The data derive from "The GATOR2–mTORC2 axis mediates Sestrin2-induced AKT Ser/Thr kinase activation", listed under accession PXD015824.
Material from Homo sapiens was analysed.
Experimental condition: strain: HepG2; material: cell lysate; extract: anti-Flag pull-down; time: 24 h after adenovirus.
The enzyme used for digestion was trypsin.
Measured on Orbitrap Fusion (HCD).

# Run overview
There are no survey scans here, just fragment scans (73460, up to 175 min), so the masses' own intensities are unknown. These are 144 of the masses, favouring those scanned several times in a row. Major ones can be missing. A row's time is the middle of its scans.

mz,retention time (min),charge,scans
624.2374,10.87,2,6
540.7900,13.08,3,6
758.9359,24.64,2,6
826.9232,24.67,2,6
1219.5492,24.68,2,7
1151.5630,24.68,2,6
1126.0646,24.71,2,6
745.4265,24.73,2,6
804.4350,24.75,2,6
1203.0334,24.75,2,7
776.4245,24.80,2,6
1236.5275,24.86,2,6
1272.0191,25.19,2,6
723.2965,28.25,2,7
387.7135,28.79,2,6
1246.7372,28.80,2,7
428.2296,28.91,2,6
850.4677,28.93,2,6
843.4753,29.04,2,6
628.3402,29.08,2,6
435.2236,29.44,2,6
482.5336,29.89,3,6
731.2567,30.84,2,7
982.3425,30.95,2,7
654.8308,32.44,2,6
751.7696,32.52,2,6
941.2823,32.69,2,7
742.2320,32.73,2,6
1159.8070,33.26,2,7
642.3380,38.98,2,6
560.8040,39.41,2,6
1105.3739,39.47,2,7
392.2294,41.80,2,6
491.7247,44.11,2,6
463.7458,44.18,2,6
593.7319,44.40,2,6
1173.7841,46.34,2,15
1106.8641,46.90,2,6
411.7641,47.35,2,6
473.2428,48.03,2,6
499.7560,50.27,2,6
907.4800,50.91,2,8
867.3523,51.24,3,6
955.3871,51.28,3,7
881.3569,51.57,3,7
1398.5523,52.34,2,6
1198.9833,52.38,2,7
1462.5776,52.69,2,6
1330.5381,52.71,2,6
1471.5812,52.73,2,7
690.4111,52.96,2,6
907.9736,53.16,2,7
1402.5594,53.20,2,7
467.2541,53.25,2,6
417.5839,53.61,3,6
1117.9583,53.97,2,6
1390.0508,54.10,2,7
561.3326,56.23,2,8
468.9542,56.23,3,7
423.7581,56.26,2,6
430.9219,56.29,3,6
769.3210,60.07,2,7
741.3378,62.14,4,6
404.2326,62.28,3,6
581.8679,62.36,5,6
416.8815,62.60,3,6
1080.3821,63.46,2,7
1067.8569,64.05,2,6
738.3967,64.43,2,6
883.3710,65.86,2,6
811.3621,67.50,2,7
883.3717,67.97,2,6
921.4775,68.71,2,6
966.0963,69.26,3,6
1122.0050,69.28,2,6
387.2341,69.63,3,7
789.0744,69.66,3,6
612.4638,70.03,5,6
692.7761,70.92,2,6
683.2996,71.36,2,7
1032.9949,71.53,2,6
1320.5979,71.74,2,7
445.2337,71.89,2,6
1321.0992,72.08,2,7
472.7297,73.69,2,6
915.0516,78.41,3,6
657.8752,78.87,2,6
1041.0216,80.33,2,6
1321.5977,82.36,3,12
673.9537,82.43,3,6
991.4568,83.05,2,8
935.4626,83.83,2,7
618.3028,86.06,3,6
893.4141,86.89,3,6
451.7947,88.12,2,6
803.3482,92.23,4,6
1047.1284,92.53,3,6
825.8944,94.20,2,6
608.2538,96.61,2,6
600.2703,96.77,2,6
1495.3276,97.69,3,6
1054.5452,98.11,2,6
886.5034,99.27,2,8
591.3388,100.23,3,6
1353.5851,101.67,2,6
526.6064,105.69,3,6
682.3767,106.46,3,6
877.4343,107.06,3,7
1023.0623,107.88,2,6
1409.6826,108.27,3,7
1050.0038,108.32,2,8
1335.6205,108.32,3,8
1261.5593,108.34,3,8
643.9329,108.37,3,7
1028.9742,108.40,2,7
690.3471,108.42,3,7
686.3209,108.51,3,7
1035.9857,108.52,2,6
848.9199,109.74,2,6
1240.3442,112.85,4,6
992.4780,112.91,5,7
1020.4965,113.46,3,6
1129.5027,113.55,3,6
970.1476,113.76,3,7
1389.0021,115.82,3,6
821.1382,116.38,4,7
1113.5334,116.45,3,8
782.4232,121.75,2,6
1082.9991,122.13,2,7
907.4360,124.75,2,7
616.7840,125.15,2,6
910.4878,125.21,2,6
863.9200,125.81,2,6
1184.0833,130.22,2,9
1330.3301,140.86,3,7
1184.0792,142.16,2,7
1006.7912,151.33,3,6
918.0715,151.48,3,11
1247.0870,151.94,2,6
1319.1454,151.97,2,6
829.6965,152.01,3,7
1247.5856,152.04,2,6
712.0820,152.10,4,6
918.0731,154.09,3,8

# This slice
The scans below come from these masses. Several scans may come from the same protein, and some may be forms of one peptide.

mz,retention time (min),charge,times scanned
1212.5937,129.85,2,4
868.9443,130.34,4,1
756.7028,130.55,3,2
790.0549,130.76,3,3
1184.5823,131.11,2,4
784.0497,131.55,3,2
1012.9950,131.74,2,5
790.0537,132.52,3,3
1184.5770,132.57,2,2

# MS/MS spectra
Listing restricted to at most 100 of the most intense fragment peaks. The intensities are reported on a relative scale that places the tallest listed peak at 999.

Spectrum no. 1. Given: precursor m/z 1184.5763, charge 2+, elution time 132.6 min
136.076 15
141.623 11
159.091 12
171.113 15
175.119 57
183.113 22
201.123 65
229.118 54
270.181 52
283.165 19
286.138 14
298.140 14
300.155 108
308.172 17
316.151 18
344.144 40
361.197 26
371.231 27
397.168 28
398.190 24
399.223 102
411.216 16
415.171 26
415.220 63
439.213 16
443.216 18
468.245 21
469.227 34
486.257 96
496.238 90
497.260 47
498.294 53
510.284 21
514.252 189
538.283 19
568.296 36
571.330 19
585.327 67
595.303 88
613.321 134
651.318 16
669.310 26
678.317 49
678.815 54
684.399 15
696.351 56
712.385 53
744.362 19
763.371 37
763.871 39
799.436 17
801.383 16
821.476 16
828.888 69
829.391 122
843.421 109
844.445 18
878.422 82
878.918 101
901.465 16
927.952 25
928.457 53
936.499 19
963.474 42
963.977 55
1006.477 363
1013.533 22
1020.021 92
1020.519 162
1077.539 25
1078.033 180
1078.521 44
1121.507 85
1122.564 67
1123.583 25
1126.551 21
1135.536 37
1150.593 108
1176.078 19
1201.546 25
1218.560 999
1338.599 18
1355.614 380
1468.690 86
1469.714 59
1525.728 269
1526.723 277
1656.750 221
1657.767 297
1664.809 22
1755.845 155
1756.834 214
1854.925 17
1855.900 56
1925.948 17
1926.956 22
Assignments:
175.12,y1 +R
361.20,y2 +W
595.30,y4 +SF
696.35,y5 +T
1006.48,y7 +YF
1121.51,y8 +D
1218.56,y9 +P
1355.61,y10 +H
678.32,y10(2+)
1468.69,y11 +L
1656.75,y13 +MG
828.89,y13(2+)
1755.85,y14 +V
878.42,y14(2+)
1854.93,y15 +V
927.95,y15(2+)
1925.95,y16 +A
963.47,y16(2+)
1020.02,y17(2+) +L
1077.54,y18(2+) +N(deam)
443.22,b4
514.25,b5 +A
613.32,b6 +V
712.39,b7 +V
843.42,b8 +M
1013.53,b10 +GL
1150.59,b11 +H
1525.73,b14 +PDY
763.37,b14(2+)
1201.55,y9-NH3
1338.60,y10-NH3
669.31,y10-H2O(2+)
496.24,b5-H2O
1756.83,b16-NH3
878.92,b16-NH3(2+)
415.22,a4
486.26,a5
585.33,a6
1176.08,precursor-NH3(2+)
171.11,int AV
201.12,int N(deam)L-CO
229.12,int N(deam)L
270.18,int AVV
300.16,int N(deam)LA
308.17,int GLH
344.14,int DN(deam)L
399.22,int N(deam)LAV
439.21,int MGLH
136.08,imm(Y)
159.09,imm(W)
678.82,y10(2+) isotope
763.87,b14(2+) isotope
829.39,y13(2+) isotope
928.46,y15(2+) isotope
963.98,y16(2+) isotope
1020.52,y17(2+) isotope
1526.72,b14 isotope
1657.77,y13 isotope
1926.96,y16 isotope
Candidate: VDN(deam)LAVVMGLHPDYFTSFWR (strong, 95%)

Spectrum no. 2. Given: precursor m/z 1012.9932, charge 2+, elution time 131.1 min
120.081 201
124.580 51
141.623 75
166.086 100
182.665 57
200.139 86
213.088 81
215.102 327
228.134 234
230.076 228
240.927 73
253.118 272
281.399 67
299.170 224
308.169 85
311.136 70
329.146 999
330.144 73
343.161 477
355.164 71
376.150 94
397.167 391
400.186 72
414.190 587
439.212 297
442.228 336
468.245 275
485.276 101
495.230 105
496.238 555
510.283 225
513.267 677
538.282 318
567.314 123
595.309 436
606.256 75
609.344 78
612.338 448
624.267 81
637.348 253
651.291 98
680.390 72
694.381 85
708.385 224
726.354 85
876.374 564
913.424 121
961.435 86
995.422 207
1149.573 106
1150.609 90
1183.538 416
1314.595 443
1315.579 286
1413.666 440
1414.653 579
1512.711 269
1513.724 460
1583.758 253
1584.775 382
Assignments:
166.09,y1 +F
253.12,y2 +S
876.37,y7
1183.54,y10 +GLH
1314.60,y11 +M
1413.67,y12 +V
1512.71,y13 +V
1583.76,y14 +A
215.10,b2 +VD
329.15,b3 +N
442.23,b4 +L
513.27,b5 +A
612.34,b6 +V
995.42,y8-H2O
311.14,b3-H2O
496.24,b5-NH3
595.31,b6-NH3
694.38,b7-NH3
200.14,int NL-CO
213.09,int PD
228.13,int NL
230.08,int DN
299.17,int NLA
308.17,int GLH
343.16,int DNL
376.15,int PDY
439.21,int MGLH
624.27,int PDYFT
120.08,imm(F)
1513.72,y13 isotope
Candidate: VDNLAVVMGLHPDYFTSF (very strong, 99%)

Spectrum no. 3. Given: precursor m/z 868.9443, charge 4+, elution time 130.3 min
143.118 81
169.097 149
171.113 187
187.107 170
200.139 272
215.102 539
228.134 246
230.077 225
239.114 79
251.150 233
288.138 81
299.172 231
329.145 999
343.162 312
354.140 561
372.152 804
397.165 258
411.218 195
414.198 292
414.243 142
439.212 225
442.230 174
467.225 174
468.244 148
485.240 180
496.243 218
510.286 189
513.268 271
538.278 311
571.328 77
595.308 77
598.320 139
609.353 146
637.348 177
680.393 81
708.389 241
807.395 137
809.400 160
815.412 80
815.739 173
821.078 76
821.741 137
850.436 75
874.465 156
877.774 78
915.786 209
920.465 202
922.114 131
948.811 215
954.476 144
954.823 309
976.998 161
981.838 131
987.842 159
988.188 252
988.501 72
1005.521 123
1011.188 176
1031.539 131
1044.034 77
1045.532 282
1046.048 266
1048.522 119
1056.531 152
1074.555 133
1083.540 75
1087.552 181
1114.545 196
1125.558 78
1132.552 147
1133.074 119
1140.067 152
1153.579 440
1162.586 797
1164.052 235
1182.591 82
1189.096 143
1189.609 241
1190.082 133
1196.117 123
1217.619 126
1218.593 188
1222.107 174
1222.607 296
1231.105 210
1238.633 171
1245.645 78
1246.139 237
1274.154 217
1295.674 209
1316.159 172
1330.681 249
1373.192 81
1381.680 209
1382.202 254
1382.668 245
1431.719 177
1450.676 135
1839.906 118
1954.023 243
Compared with scan 2, this peptide measures about 1447.78 Da heavier. Recurring here: scan 2's b2, b3, b4 and b5.
Assignments:
372.15,y3 +HTD
485.24,y4 +L
598.32,y5 +L
874.47,y7 +YL
1056.53,y16(2+)
1162.59,y18(2+) +PD
1231.11,y19(2+) +H
821.08,y19(3+)
1316.16,y21(2+) +GL
877.77,y21(3+)
954.48,y23(3+) +VM
1011.19,y25(3+) +AV
215.10,b2 +VD
329.15,b3 +N
442.23,b4 +L
513.27,b5 +A
1381.68,b23(2+)
354.14,y3-H2O
467.23,y4-H2O
1153.58,y18-H2O(2+)
1222.11,y19-H2O(2+)
496.24,b5-NH3
595.31,b6-NH3
1222.61,b21-H2O(2+)
187.11,a2
288.14,int VMG
299.17,int NLA
343.16,int DNL
414.20,int DNLA
439.21,int MGLH
Candidate: VDNLAVVMGLHPDYFTSFWRLHYLLLHTD (very strong, 99%)

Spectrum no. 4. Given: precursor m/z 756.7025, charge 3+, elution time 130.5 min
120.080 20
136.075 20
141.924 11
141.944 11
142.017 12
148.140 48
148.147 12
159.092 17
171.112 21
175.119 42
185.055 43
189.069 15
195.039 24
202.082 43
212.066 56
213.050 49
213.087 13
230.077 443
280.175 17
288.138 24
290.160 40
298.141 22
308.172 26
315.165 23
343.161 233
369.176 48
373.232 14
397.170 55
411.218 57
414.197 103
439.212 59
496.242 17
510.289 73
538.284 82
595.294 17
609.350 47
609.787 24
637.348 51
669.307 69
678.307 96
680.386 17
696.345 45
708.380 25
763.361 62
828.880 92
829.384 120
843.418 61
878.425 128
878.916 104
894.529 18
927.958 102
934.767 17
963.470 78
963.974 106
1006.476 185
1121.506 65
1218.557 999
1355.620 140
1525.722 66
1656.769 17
Compared with scan 1, this peptide measures about 100.05 Da lighter. Recurring here: scan 1's y9, y10, y10(2+), y13, y13(2+), y14(2+), y15(2+) and y16(2+). Shifted by that mass: scan 1's b4 to 343.16 (b3 here), b5 to 414.20 (b4 here).
Assignments:
175.12,y1 +R
595.29,y4 +SFW
696.35,y5 +T
843.42,y6 +F
1006.48,y7 +Y
1121.51,y8 +D
1218.56,y9 +P
609.79,y9(2+)
1355.62,y10 +H
678.31,y10(2+)
1525.72,y12 +GL
763.36,y12(2+)
1656.77,y13 +M
828.88,y13(2+)
878.43,y14(2+) +V
927.96,y15(2+) +V
963.47,y16(2+) +A
230.08,b2 +DN
343.16,b3 +L
414.20,b4 +A
669.31,y10-H2O(2+)
212.07,b2-H2O
213.05,b2-NH3
397.17,b4-NH3
496.24,b5-NH3
202.08,a2
315.17,a3
171.11,int AV
189.07,int MG
213.09,int PD
288.14,int VMG
308.17,int GLH
439.21,int MGLH
120.08,imm(F)
136.08,imm(Y)
159.09,imm(W)
829.38,y13(2+) isotope
963.97,y16(2+) isotope
Candidate: DNLAVVMGLHPDYFTSFWR (very strong, 99%)

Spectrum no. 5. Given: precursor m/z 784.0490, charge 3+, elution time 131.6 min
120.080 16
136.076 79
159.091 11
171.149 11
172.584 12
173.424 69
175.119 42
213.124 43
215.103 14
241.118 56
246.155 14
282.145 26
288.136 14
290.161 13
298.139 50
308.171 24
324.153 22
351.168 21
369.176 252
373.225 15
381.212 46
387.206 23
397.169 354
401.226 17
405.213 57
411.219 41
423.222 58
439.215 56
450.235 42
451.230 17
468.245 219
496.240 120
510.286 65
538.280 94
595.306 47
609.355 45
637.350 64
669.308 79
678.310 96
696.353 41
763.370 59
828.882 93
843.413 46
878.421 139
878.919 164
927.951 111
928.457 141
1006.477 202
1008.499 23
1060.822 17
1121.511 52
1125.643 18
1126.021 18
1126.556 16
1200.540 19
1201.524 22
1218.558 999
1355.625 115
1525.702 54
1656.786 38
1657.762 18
Relative to scan 1, this peptide measures about 18.01 Da lighter. The peaks in common include scan 1's y5, y7, y8, y9, y10, y10(2+), y13(2+) and y15(2+). Shifted by that mass: that scan's b5 to 496.24, b6 to 595.31.
Assignments:
175.12,y1 +R
696.35,y5
843.41,y6 +F
1006.48,y7 +Y
1121.51,y8 +D
1218.56,y9 +P
1355.63,y10 +H
678.31,y10(2+)
1525.70,y12 +GL
763.37,y12(2+)
1656.79,y13 +M
828.88,y13(2+)
927.95,y15(2+) +VV
1126.02,y19(2+)
215.10,b2 +VD
496.24,b5 +N(-nh3)LA
595.31,b6 +V
878.42,b16(2+)
1200.54,y9-H2O
1201.52,y9-NH3
669.31,y10-H2O(2+)
468.25,a5
282.15,int N(-nh3)LA
288.14,int VMG
308.17,int GLH
381.21,int N(-nh3)LAV
387.21,int VVMG
397.17,int DN(-nh3)LA
439.22,int MGLH
120.08,imm(F)
136.08,imm(Y)
159.09,imm(W)
878.92,b16(2+) isotope
928.46,y15(2+) isotope
Candidate: VDN(-nh3)LAVVMGLHPDYFTSFWR (moderate, 70%)

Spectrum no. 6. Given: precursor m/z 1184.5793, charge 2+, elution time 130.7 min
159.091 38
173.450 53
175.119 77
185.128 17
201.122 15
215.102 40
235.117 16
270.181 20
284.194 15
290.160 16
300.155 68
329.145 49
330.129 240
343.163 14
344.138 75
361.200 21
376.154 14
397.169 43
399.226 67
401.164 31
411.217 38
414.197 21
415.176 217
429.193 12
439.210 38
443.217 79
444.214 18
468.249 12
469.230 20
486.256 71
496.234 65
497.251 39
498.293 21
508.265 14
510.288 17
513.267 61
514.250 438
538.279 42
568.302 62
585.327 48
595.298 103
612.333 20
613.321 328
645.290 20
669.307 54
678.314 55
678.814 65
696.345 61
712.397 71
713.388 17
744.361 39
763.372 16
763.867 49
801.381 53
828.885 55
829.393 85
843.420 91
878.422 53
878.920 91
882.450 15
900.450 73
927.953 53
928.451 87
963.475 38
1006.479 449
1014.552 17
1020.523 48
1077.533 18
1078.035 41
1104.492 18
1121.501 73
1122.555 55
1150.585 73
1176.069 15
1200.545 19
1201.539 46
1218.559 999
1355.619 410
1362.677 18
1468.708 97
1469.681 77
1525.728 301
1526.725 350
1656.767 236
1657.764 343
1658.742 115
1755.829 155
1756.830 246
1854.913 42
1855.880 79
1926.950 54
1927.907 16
The same precursor as scan 1, but 2 min earlier. Recurring here: that scan's y13, y13(2+), y14, y14(2+), y15, y15(2+), y16(2+) and y18(2+).
Assignments:
175.12,y1 +R
361.20,y2 +W
508.27,y3 +F
595.30,y4 +S
696.35,y5 +T
1006.48,y7 +YF
1121.50,y8 +D
1218.56,y9 +P
1355.62,y10 +H
678.31,y10(2+)
1468.71,y11 +L
1656.77,y13 +MG
828.89,y13(2+)
1755.83,y14 +V
878.42,y14(2+)
1854.91,y15 +V
927.95,y15(2+)
963.48,y16(2+) +A
1077.53,y18(2+) +N(deam)L
215.10,b2 +VD
330.13,b3 +N(deam)
443.22,b4 +L
514.25,b5 +A
613.32,b6 +V
712.40,b7 +V
843.42,b8 +M
900.45,b9 +G
1150.59,b11 +LH
1362.68,b13 +PD
1525.73,b14 +Y
763.37,b14(2+)
1104.49,y8-NH3
1200.55,y9-H2O
1201.54,y9-NH3
669.31,y10-H2O(2+)
496.23,b5-H2O
882.45,b9-H2O
1756.83,b16-NH3
878.92,b16-NH3(2+)
486.26,a5
585.33,a6
1176.07,precursor-NH3(2+)
185.13,int LA
235.12,int HP
270.18,int AVV
300.16,int N(deam)LA
376.15,int PDY
399.23,int N(deam)LAV
439.21,int MGLH
159.09,imm(W)
678.81,y10(2+) isotope
829.39,y13(2+) isotope
928.45,y15(2+) isotope
1078.04,y18(2+) isotope
1526.73,b14 isotope
1657.76,y13 isotope
Candidate: VDN(deam)LAVVMGLHPDYFTSFWR (very strong, 98%)

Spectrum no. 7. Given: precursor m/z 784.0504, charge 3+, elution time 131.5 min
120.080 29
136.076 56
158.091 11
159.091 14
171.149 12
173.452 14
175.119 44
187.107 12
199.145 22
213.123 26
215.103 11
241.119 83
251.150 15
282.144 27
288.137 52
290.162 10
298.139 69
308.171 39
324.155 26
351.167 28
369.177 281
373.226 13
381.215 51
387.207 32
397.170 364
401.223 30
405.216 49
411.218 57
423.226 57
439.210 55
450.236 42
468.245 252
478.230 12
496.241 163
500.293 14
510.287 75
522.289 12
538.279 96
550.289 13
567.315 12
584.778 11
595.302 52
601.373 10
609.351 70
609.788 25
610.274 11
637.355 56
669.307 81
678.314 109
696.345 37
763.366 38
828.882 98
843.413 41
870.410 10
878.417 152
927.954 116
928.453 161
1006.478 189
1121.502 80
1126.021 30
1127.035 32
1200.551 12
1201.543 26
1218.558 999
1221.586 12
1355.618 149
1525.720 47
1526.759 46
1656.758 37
Relative to scan 1, the neutral mass is about 18.01 Da lighter. The peaks in common include scan 1's y7, y8, y9, y10, y10(2+), y13, y13(2+) and y15(2+). Shifted by that mass: scan 1's b5 to 496.24, b6 to 595.30.
Assignments:
175.12,y1 +R
696.35,y5
843.41,y6 +F
1006.48,y7 +Y
1121.50,y8 +D
1218.56,y9 +P
609.79,y9(2+)
1355.62,y10 +H
678.31,y10(2+)
1525.72,y12 +GL
763.37,y12(2+)
1656.76,y13 +M
828.88,y13(2+)
927.95,y15(2+) +VV
1126.02,y19(2+)
215.10,b2 +VD
496.24,b5 +N(-nh3)LA
595.30,b6 +V
878.42,b16(2+)
158.09,y1-NH3
1200.55,y9-H2O
1201.54,y9-NH3
669.31,y10-H2O(2+)
478.23,b5-H2O
187.11,a2
468.25,a5
567.32,a6
171.15,int VV-CO
199.15,int VV
251.15,int LH
282.14,int N(-nh3)LA
288.14,int VMG
308.17,int GLH
381.22,int N(-nh3)LAV
387.21,int VVMG
397.17,int DN(-nh3)LA
401.22,int AVVM
439.21,int MGLH
120.08,imm(F)
136.08,imm(Y)
159.09,imm(W)
928.45,y15(2+) isotope
Candidate: VDN(-nh3)LAVVMGLHPDYFTSFWR (moderate, 70%)

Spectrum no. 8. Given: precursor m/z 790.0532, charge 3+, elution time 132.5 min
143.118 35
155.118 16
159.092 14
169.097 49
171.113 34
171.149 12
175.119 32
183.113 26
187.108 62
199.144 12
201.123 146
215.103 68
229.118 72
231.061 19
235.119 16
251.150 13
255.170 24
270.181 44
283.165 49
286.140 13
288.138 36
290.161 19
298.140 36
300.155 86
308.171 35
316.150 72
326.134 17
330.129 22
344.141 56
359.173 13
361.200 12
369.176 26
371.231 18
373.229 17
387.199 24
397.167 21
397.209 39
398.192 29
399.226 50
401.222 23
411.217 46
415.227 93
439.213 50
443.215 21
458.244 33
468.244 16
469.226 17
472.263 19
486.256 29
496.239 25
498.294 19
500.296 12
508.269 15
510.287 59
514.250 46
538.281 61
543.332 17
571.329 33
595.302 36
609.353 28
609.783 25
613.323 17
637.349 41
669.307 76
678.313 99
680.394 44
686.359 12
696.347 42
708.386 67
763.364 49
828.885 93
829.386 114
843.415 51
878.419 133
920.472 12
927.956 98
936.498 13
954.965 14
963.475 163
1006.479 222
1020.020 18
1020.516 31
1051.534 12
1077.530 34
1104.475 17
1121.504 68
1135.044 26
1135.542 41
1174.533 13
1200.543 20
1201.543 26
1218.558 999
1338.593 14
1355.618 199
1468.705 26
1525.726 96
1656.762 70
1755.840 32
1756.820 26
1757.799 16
The same neutral mass as scan 1, at another charge and at about the same time. Shared peaks include scan 1's y13, y13(2+), y14, y14(2+), y15(2+), y16(2+), y17(2+) and y18(2+).
Assignments:
175.12,y1 +R
361.20,y2 +W
508.27,y3 +F
595.30,y4 +S
696.35,y5 +T
1006.48,y7 +YF
1121.50,y8 +D
1218.56,y9 +P
609.78,y9(2+)
1355.62,y10 +H
678.31,y10(2+)
1468.71,y11 +L
1656.76,y13 +MG
828.89,y13(2+)
1755.84,y14 +V
878.42,y14(2+)
927.96,y15(2+) +V
963.48,y16(2+) +A
1020.02,y17(2+) +L
1077.53,y18(2+) +N(deam)
1135.04,y19(2+) +D
215.10,b2 +VD
330.13,b3 +N(deam)
443.22,b4 +L
514.25,b5 +A
613.32,b6 +V
1525.73,b14
763.36,b14(2+)
1104.48,y8-NH3
1200.54,y9-H2O
1201.54,y9-NH3
1338.59,y10-NH3
669.31,y10-H2O(2+)
954.97,y16-NH3(2+)
496.24,b5-H2O
1756.82,b16-NH3
187.11,a2
486.26,a5
143.12,int AV-CO
171.11,int AV
171.15,int VV-CO
199.14,int VV
201.12,int N(deam)L-CO
229.12,int N(deam)L
231.06,int DN(deam)
235.12,int HP
251.15,int LH
270.18,int AVV
288.14,int VMG
300.16,int N(deam)LA
308.17,int GLH
399.23,int N(deam)LAV
401.22,int AVVM
439.21,int MGLH
159.09,imm(W)
829.39,y13(2+) isotope
1020.52,y17(2+) isotope
1135.54,y19(2+) isotope
Candidate: VDN(deam)LAVVMGLHPDYFTSFWR (very strong, 99%)

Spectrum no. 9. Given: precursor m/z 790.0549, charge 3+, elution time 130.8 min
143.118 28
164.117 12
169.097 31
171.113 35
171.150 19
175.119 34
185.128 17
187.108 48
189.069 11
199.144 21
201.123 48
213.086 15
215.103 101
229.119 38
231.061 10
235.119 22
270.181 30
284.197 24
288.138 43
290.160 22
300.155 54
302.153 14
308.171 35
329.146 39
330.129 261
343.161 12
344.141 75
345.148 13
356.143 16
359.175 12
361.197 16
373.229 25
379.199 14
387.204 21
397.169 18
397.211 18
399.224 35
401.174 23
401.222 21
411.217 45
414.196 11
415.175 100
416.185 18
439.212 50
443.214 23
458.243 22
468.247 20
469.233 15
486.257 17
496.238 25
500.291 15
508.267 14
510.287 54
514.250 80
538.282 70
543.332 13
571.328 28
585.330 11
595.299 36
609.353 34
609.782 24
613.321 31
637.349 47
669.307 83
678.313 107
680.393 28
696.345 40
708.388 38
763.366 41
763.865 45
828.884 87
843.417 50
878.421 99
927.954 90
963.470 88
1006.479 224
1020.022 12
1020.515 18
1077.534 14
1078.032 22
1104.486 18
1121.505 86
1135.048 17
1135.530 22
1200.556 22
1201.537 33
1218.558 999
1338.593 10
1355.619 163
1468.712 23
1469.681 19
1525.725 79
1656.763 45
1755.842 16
Same neutral mass as scan 6, in a different charge state and at about the same time. Recurring here: scan 6's y11, y13, y13(2+), y14, y14(2+), y15(2+), y16(2+) and y18(2+).
Assignments:
175.12,y1 +R
361.20,y2 +W
508.27,y3 +F
595.30,y4 +S
696.35,y5 +T
1006.48,y7 +YF
1121.51,y8 +D
1218.56,y9 +P
609.78,y9(2+)
1355.62,y10 +H
678.31,y10(2+)
1468.71,y11 +L
1656.76,y13 +MG
828.88,y13(2+)
1755.84,y14 +V
878.42,y14(2+)
927.95,y15(2+) +V
963.47,y16(2+) +A
1020.02,y17(2+) +L
1077.53,y18(2+) +N(deam)
1135.05,y19(2+) +D
215.10,b2 +VD
330.13,b3 +N(deam)
443.21,b4 +L
514.25,b5 +A
613.32,b6 +V
1525.73,b14
763.37,b14(2+)
1104.49,y8-NH3
1200.56,y9-H2O
1201.54,y9-NH3
1338.59,y10-NH3
669.31,y10-H2O(2+)
496.24,b5-H2O
187.11,a2
486.26,a5
143.12,int AV-CO
171.11,int AV
171.15,int VV-CO
185.13,int LA
189.07,int MG
199.14,int VV
201.12,int N(deam)L-CO
213.09,int PD
229.12,int N(deam)L
231.06,int DN(deam)
235.12,int HP
270.18,int AVV
284.20,int LAV
288.14,int VMG
300.16,int N(deam)LA
302.15,int MGL
308.17,int GLH
387.20,int VVMG
399.22,int N(deam)LAV
401.22,int AVVM
439.21,int MGLH
763.87,b14(2+) isotope
1020.52,y17(2+) isotope
1078.03,y18(2+) isotope
Candidate: VDN(deam)LAVVMGLHPDYFTSFWR (very strong, 99%)

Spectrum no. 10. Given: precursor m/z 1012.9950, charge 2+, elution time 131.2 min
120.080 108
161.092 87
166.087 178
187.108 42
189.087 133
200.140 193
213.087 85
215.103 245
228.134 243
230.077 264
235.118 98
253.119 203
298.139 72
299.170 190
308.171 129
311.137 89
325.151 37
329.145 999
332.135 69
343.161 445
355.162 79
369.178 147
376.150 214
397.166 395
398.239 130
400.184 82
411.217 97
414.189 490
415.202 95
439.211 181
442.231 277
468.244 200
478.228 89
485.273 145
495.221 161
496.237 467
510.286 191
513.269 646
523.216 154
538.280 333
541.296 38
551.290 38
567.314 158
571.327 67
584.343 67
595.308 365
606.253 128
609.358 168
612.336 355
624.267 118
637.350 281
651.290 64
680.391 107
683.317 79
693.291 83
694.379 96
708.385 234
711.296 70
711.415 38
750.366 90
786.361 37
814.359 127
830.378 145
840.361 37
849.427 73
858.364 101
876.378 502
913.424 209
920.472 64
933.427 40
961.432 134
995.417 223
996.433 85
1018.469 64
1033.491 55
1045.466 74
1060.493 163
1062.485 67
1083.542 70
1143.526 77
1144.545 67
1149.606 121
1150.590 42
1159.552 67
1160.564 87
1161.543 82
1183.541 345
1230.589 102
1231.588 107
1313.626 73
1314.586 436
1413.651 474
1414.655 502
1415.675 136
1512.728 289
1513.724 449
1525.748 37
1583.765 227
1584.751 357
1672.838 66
The same precursor as scan 2 and at about the same time. Recurring here: that scan's y1, y2, y7, y10, y11, y12, y13 and y14.
Assignments:
166.09,y1 +F
253.12,y2 +S
876.38,y7
1183.54,y10 +GLH
1314.59,y11 +M
1413.65,y12 +V
1512.73,y13 +V
1583.77,y14 +A
215.10,b2 +VD
329.15,b3 +N
442.23,b4 +L
513.27,b5 +A
612.34,b6 +V
1149.61,b11
858.36,y7-H2O
995.42,y8-H2O
311.14,b3-H2O
496.24,b5-NH3
595.31,b6-NH3
694.38,b7-NH3
187.11,a2
485.27,a5
584.34,a6
299.17,int NLA
308.17,int GLH
343.16,int DNL
376.15,int PDY
398.24,int NLAV
439.21,int MGLH
523.22,int PDYF
624.27,int PDYFT
711.30,int PDYFTS
120.08,imm(F)
1414.66,y12 isotope
1513.72,y13 isotope
Candidate: VDNLAVVMGLHPDYFTSF (very strong, 99%)

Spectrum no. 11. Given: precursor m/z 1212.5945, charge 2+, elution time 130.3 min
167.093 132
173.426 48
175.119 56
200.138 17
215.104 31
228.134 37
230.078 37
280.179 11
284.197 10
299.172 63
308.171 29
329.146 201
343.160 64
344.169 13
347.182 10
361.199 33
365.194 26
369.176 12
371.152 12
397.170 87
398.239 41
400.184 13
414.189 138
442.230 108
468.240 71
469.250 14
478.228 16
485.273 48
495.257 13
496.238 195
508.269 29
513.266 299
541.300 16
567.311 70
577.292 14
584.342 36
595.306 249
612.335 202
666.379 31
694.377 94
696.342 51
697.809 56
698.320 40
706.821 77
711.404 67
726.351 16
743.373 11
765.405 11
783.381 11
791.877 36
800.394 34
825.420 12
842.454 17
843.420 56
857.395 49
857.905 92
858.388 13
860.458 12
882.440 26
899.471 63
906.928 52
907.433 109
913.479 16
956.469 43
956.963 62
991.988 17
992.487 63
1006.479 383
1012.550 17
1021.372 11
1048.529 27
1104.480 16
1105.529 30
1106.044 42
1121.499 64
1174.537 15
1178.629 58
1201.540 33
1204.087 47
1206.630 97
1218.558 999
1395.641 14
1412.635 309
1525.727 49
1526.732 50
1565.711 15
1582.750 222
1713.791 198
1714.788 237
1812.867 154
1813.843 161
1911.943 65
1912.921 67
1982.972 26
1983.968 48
Against scan 6, this peptide measures about 56.03 Da heavier. Recurring here: scan 6's y1, y2, y3, y4, y5, y7, y8 and y9. Shifted by that mass: scan 6's b8 to 899.47 (b9 here), b11 to 1206.63.
Assignments:
175.12,y1 +R
361.20,y2 +W
508.27,y3 +F
595.31,y4 +S
696.34,y5 +T
843.42,y6 +F
1006.48,y7 +Y
1121.50,y8 +D
1218.56,y9 +P
1412.64,y10 +H(cam)
706.82,y10(2+)
1525.73,y11 +L
1582.75,y12 +G
791.88,y12(2+)
1713.79,y13 +M
857.40,y13(2+)
1812.87,y14 +V
906.93,y14(2+)
1911.94,y15 +V
956.47,y15(2+)
1982.97,y16 +A
991.99,y16(2+)
1048.53,y17(2+) +L
215.10,b2 +VD
329.15,b3 +N
442.23,b4 +L
513.27,b5 +A
612.34,b6 +V
711.40,b7 +V
842.45,b8 +M
899.47,b9 +G
1012.55,b10 +L
1206.63,b11 +H(cam)
344.17,y2-NH3
577.29,y4-H2O
1104.48,y8-NH3
1201.54,y9-NH3
697.81,y10-H2O(2+)
698.32,y10-NH3(2+)
1565.71,y12-NH3
495.26,b5-H2O
496.24,b5-NH3
694.38,b7-NH3
825.42,b8-NH3
882.44,b9-NH3
485.27,a5
584.34,a6
1204.09,precursor-NH3(2+)
200.14,int NL-CO
228.13,int NL
230.08,int DN
280.18,int LH(cam)-CO
284.20,int LAV
299.17,int NLA
308.17,int LH(cam)
343.16,int DNL
365.19,int GLH(cam)
398.24,int NLAV
907.43,y14(2+) isotope
956.96,y15(2+) isotope
1526.73,y11 isotope
1714.79,y13 isotope
1983.97,y16 isotope
Candidate: VDNLAVVMGLH(cam)PDYFTSFWR (strong, 90%)

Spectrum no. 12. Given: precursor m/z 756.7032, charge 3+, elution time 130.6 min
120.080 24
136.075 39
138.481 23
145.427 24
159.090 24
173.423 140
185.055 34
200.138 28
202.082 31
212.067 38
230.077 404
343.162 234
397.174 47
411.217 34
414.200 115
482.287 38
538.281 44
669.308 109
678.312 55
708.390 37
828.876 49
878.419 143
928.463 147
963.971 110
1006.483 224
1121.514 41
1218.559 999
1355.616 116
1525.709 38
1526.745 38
The same precursor as scan 4 and at about the same time. Shared peaks include that scan's y7, y8, y9, y10, y10(2+), y12, y13(2+) and y14(2+).
Assignments:
1006.48,y7
1121.51,y8 +D
1218.56,y9 +P
1355.62,y10 +H
678.31,y10(2+)
1525.71,y12 +GL
828.88,y13(2+) +M
878.42,y14(2+) +V
230.08,b2 +DN
343.16,b3 +L
414.20,b4 +A
669.31,y10-H2O(2+)
212.07,b2-H2O
397.17,b4-NH3
202.08,a2
120.08,imm(F)
136.08,imm(Y)
159.09,imm(W)
Candidate: DNLAVVMGLHPDYFTSFWR (very strong, 99%)

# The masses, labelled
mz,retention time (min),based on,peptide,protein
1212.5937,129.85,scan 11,VDNLAVVMGLH(cam)PDYFTSFWR,SESN2
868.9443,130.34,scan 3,VDNLAVVMGLHPDYFTSFWRLHYLLLHTD,SESN2
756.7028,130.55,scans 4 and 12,DNLAVVMGLHPDYFTSFWR,SESN2
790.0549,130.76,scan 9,VDN(deam)LAVVMGLHPDYFTSFWR,SESN2
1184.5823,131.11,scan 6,VDN(deam)LAVVMGLHPDYFTSFWR,SESN2
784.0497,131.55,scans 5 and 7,VDN(-nh3)LAVVMGLHPDYFTSFWR (uncertain),"SESN2, if the peptide is right"
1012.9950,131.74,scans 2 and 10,VDNLAVVMGLHPDYFTSF,SESN2
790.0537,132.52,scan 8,VDN(deam)LAVVMGLHPDYFTSFWR,SESN2
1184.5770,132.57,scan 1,VDN(deam)LAVVMGLHPDYFTSFWR,SESN2

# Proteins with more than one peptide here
- Scans 1, 2, 3, 4, 6, 8, 9, 10, 11 and 12: 4 peptides of Sestrin-2 (SESN2, P58004). These scans cover residues 76-104 of its 480 residues. Scans 5 and 7 may belong here too.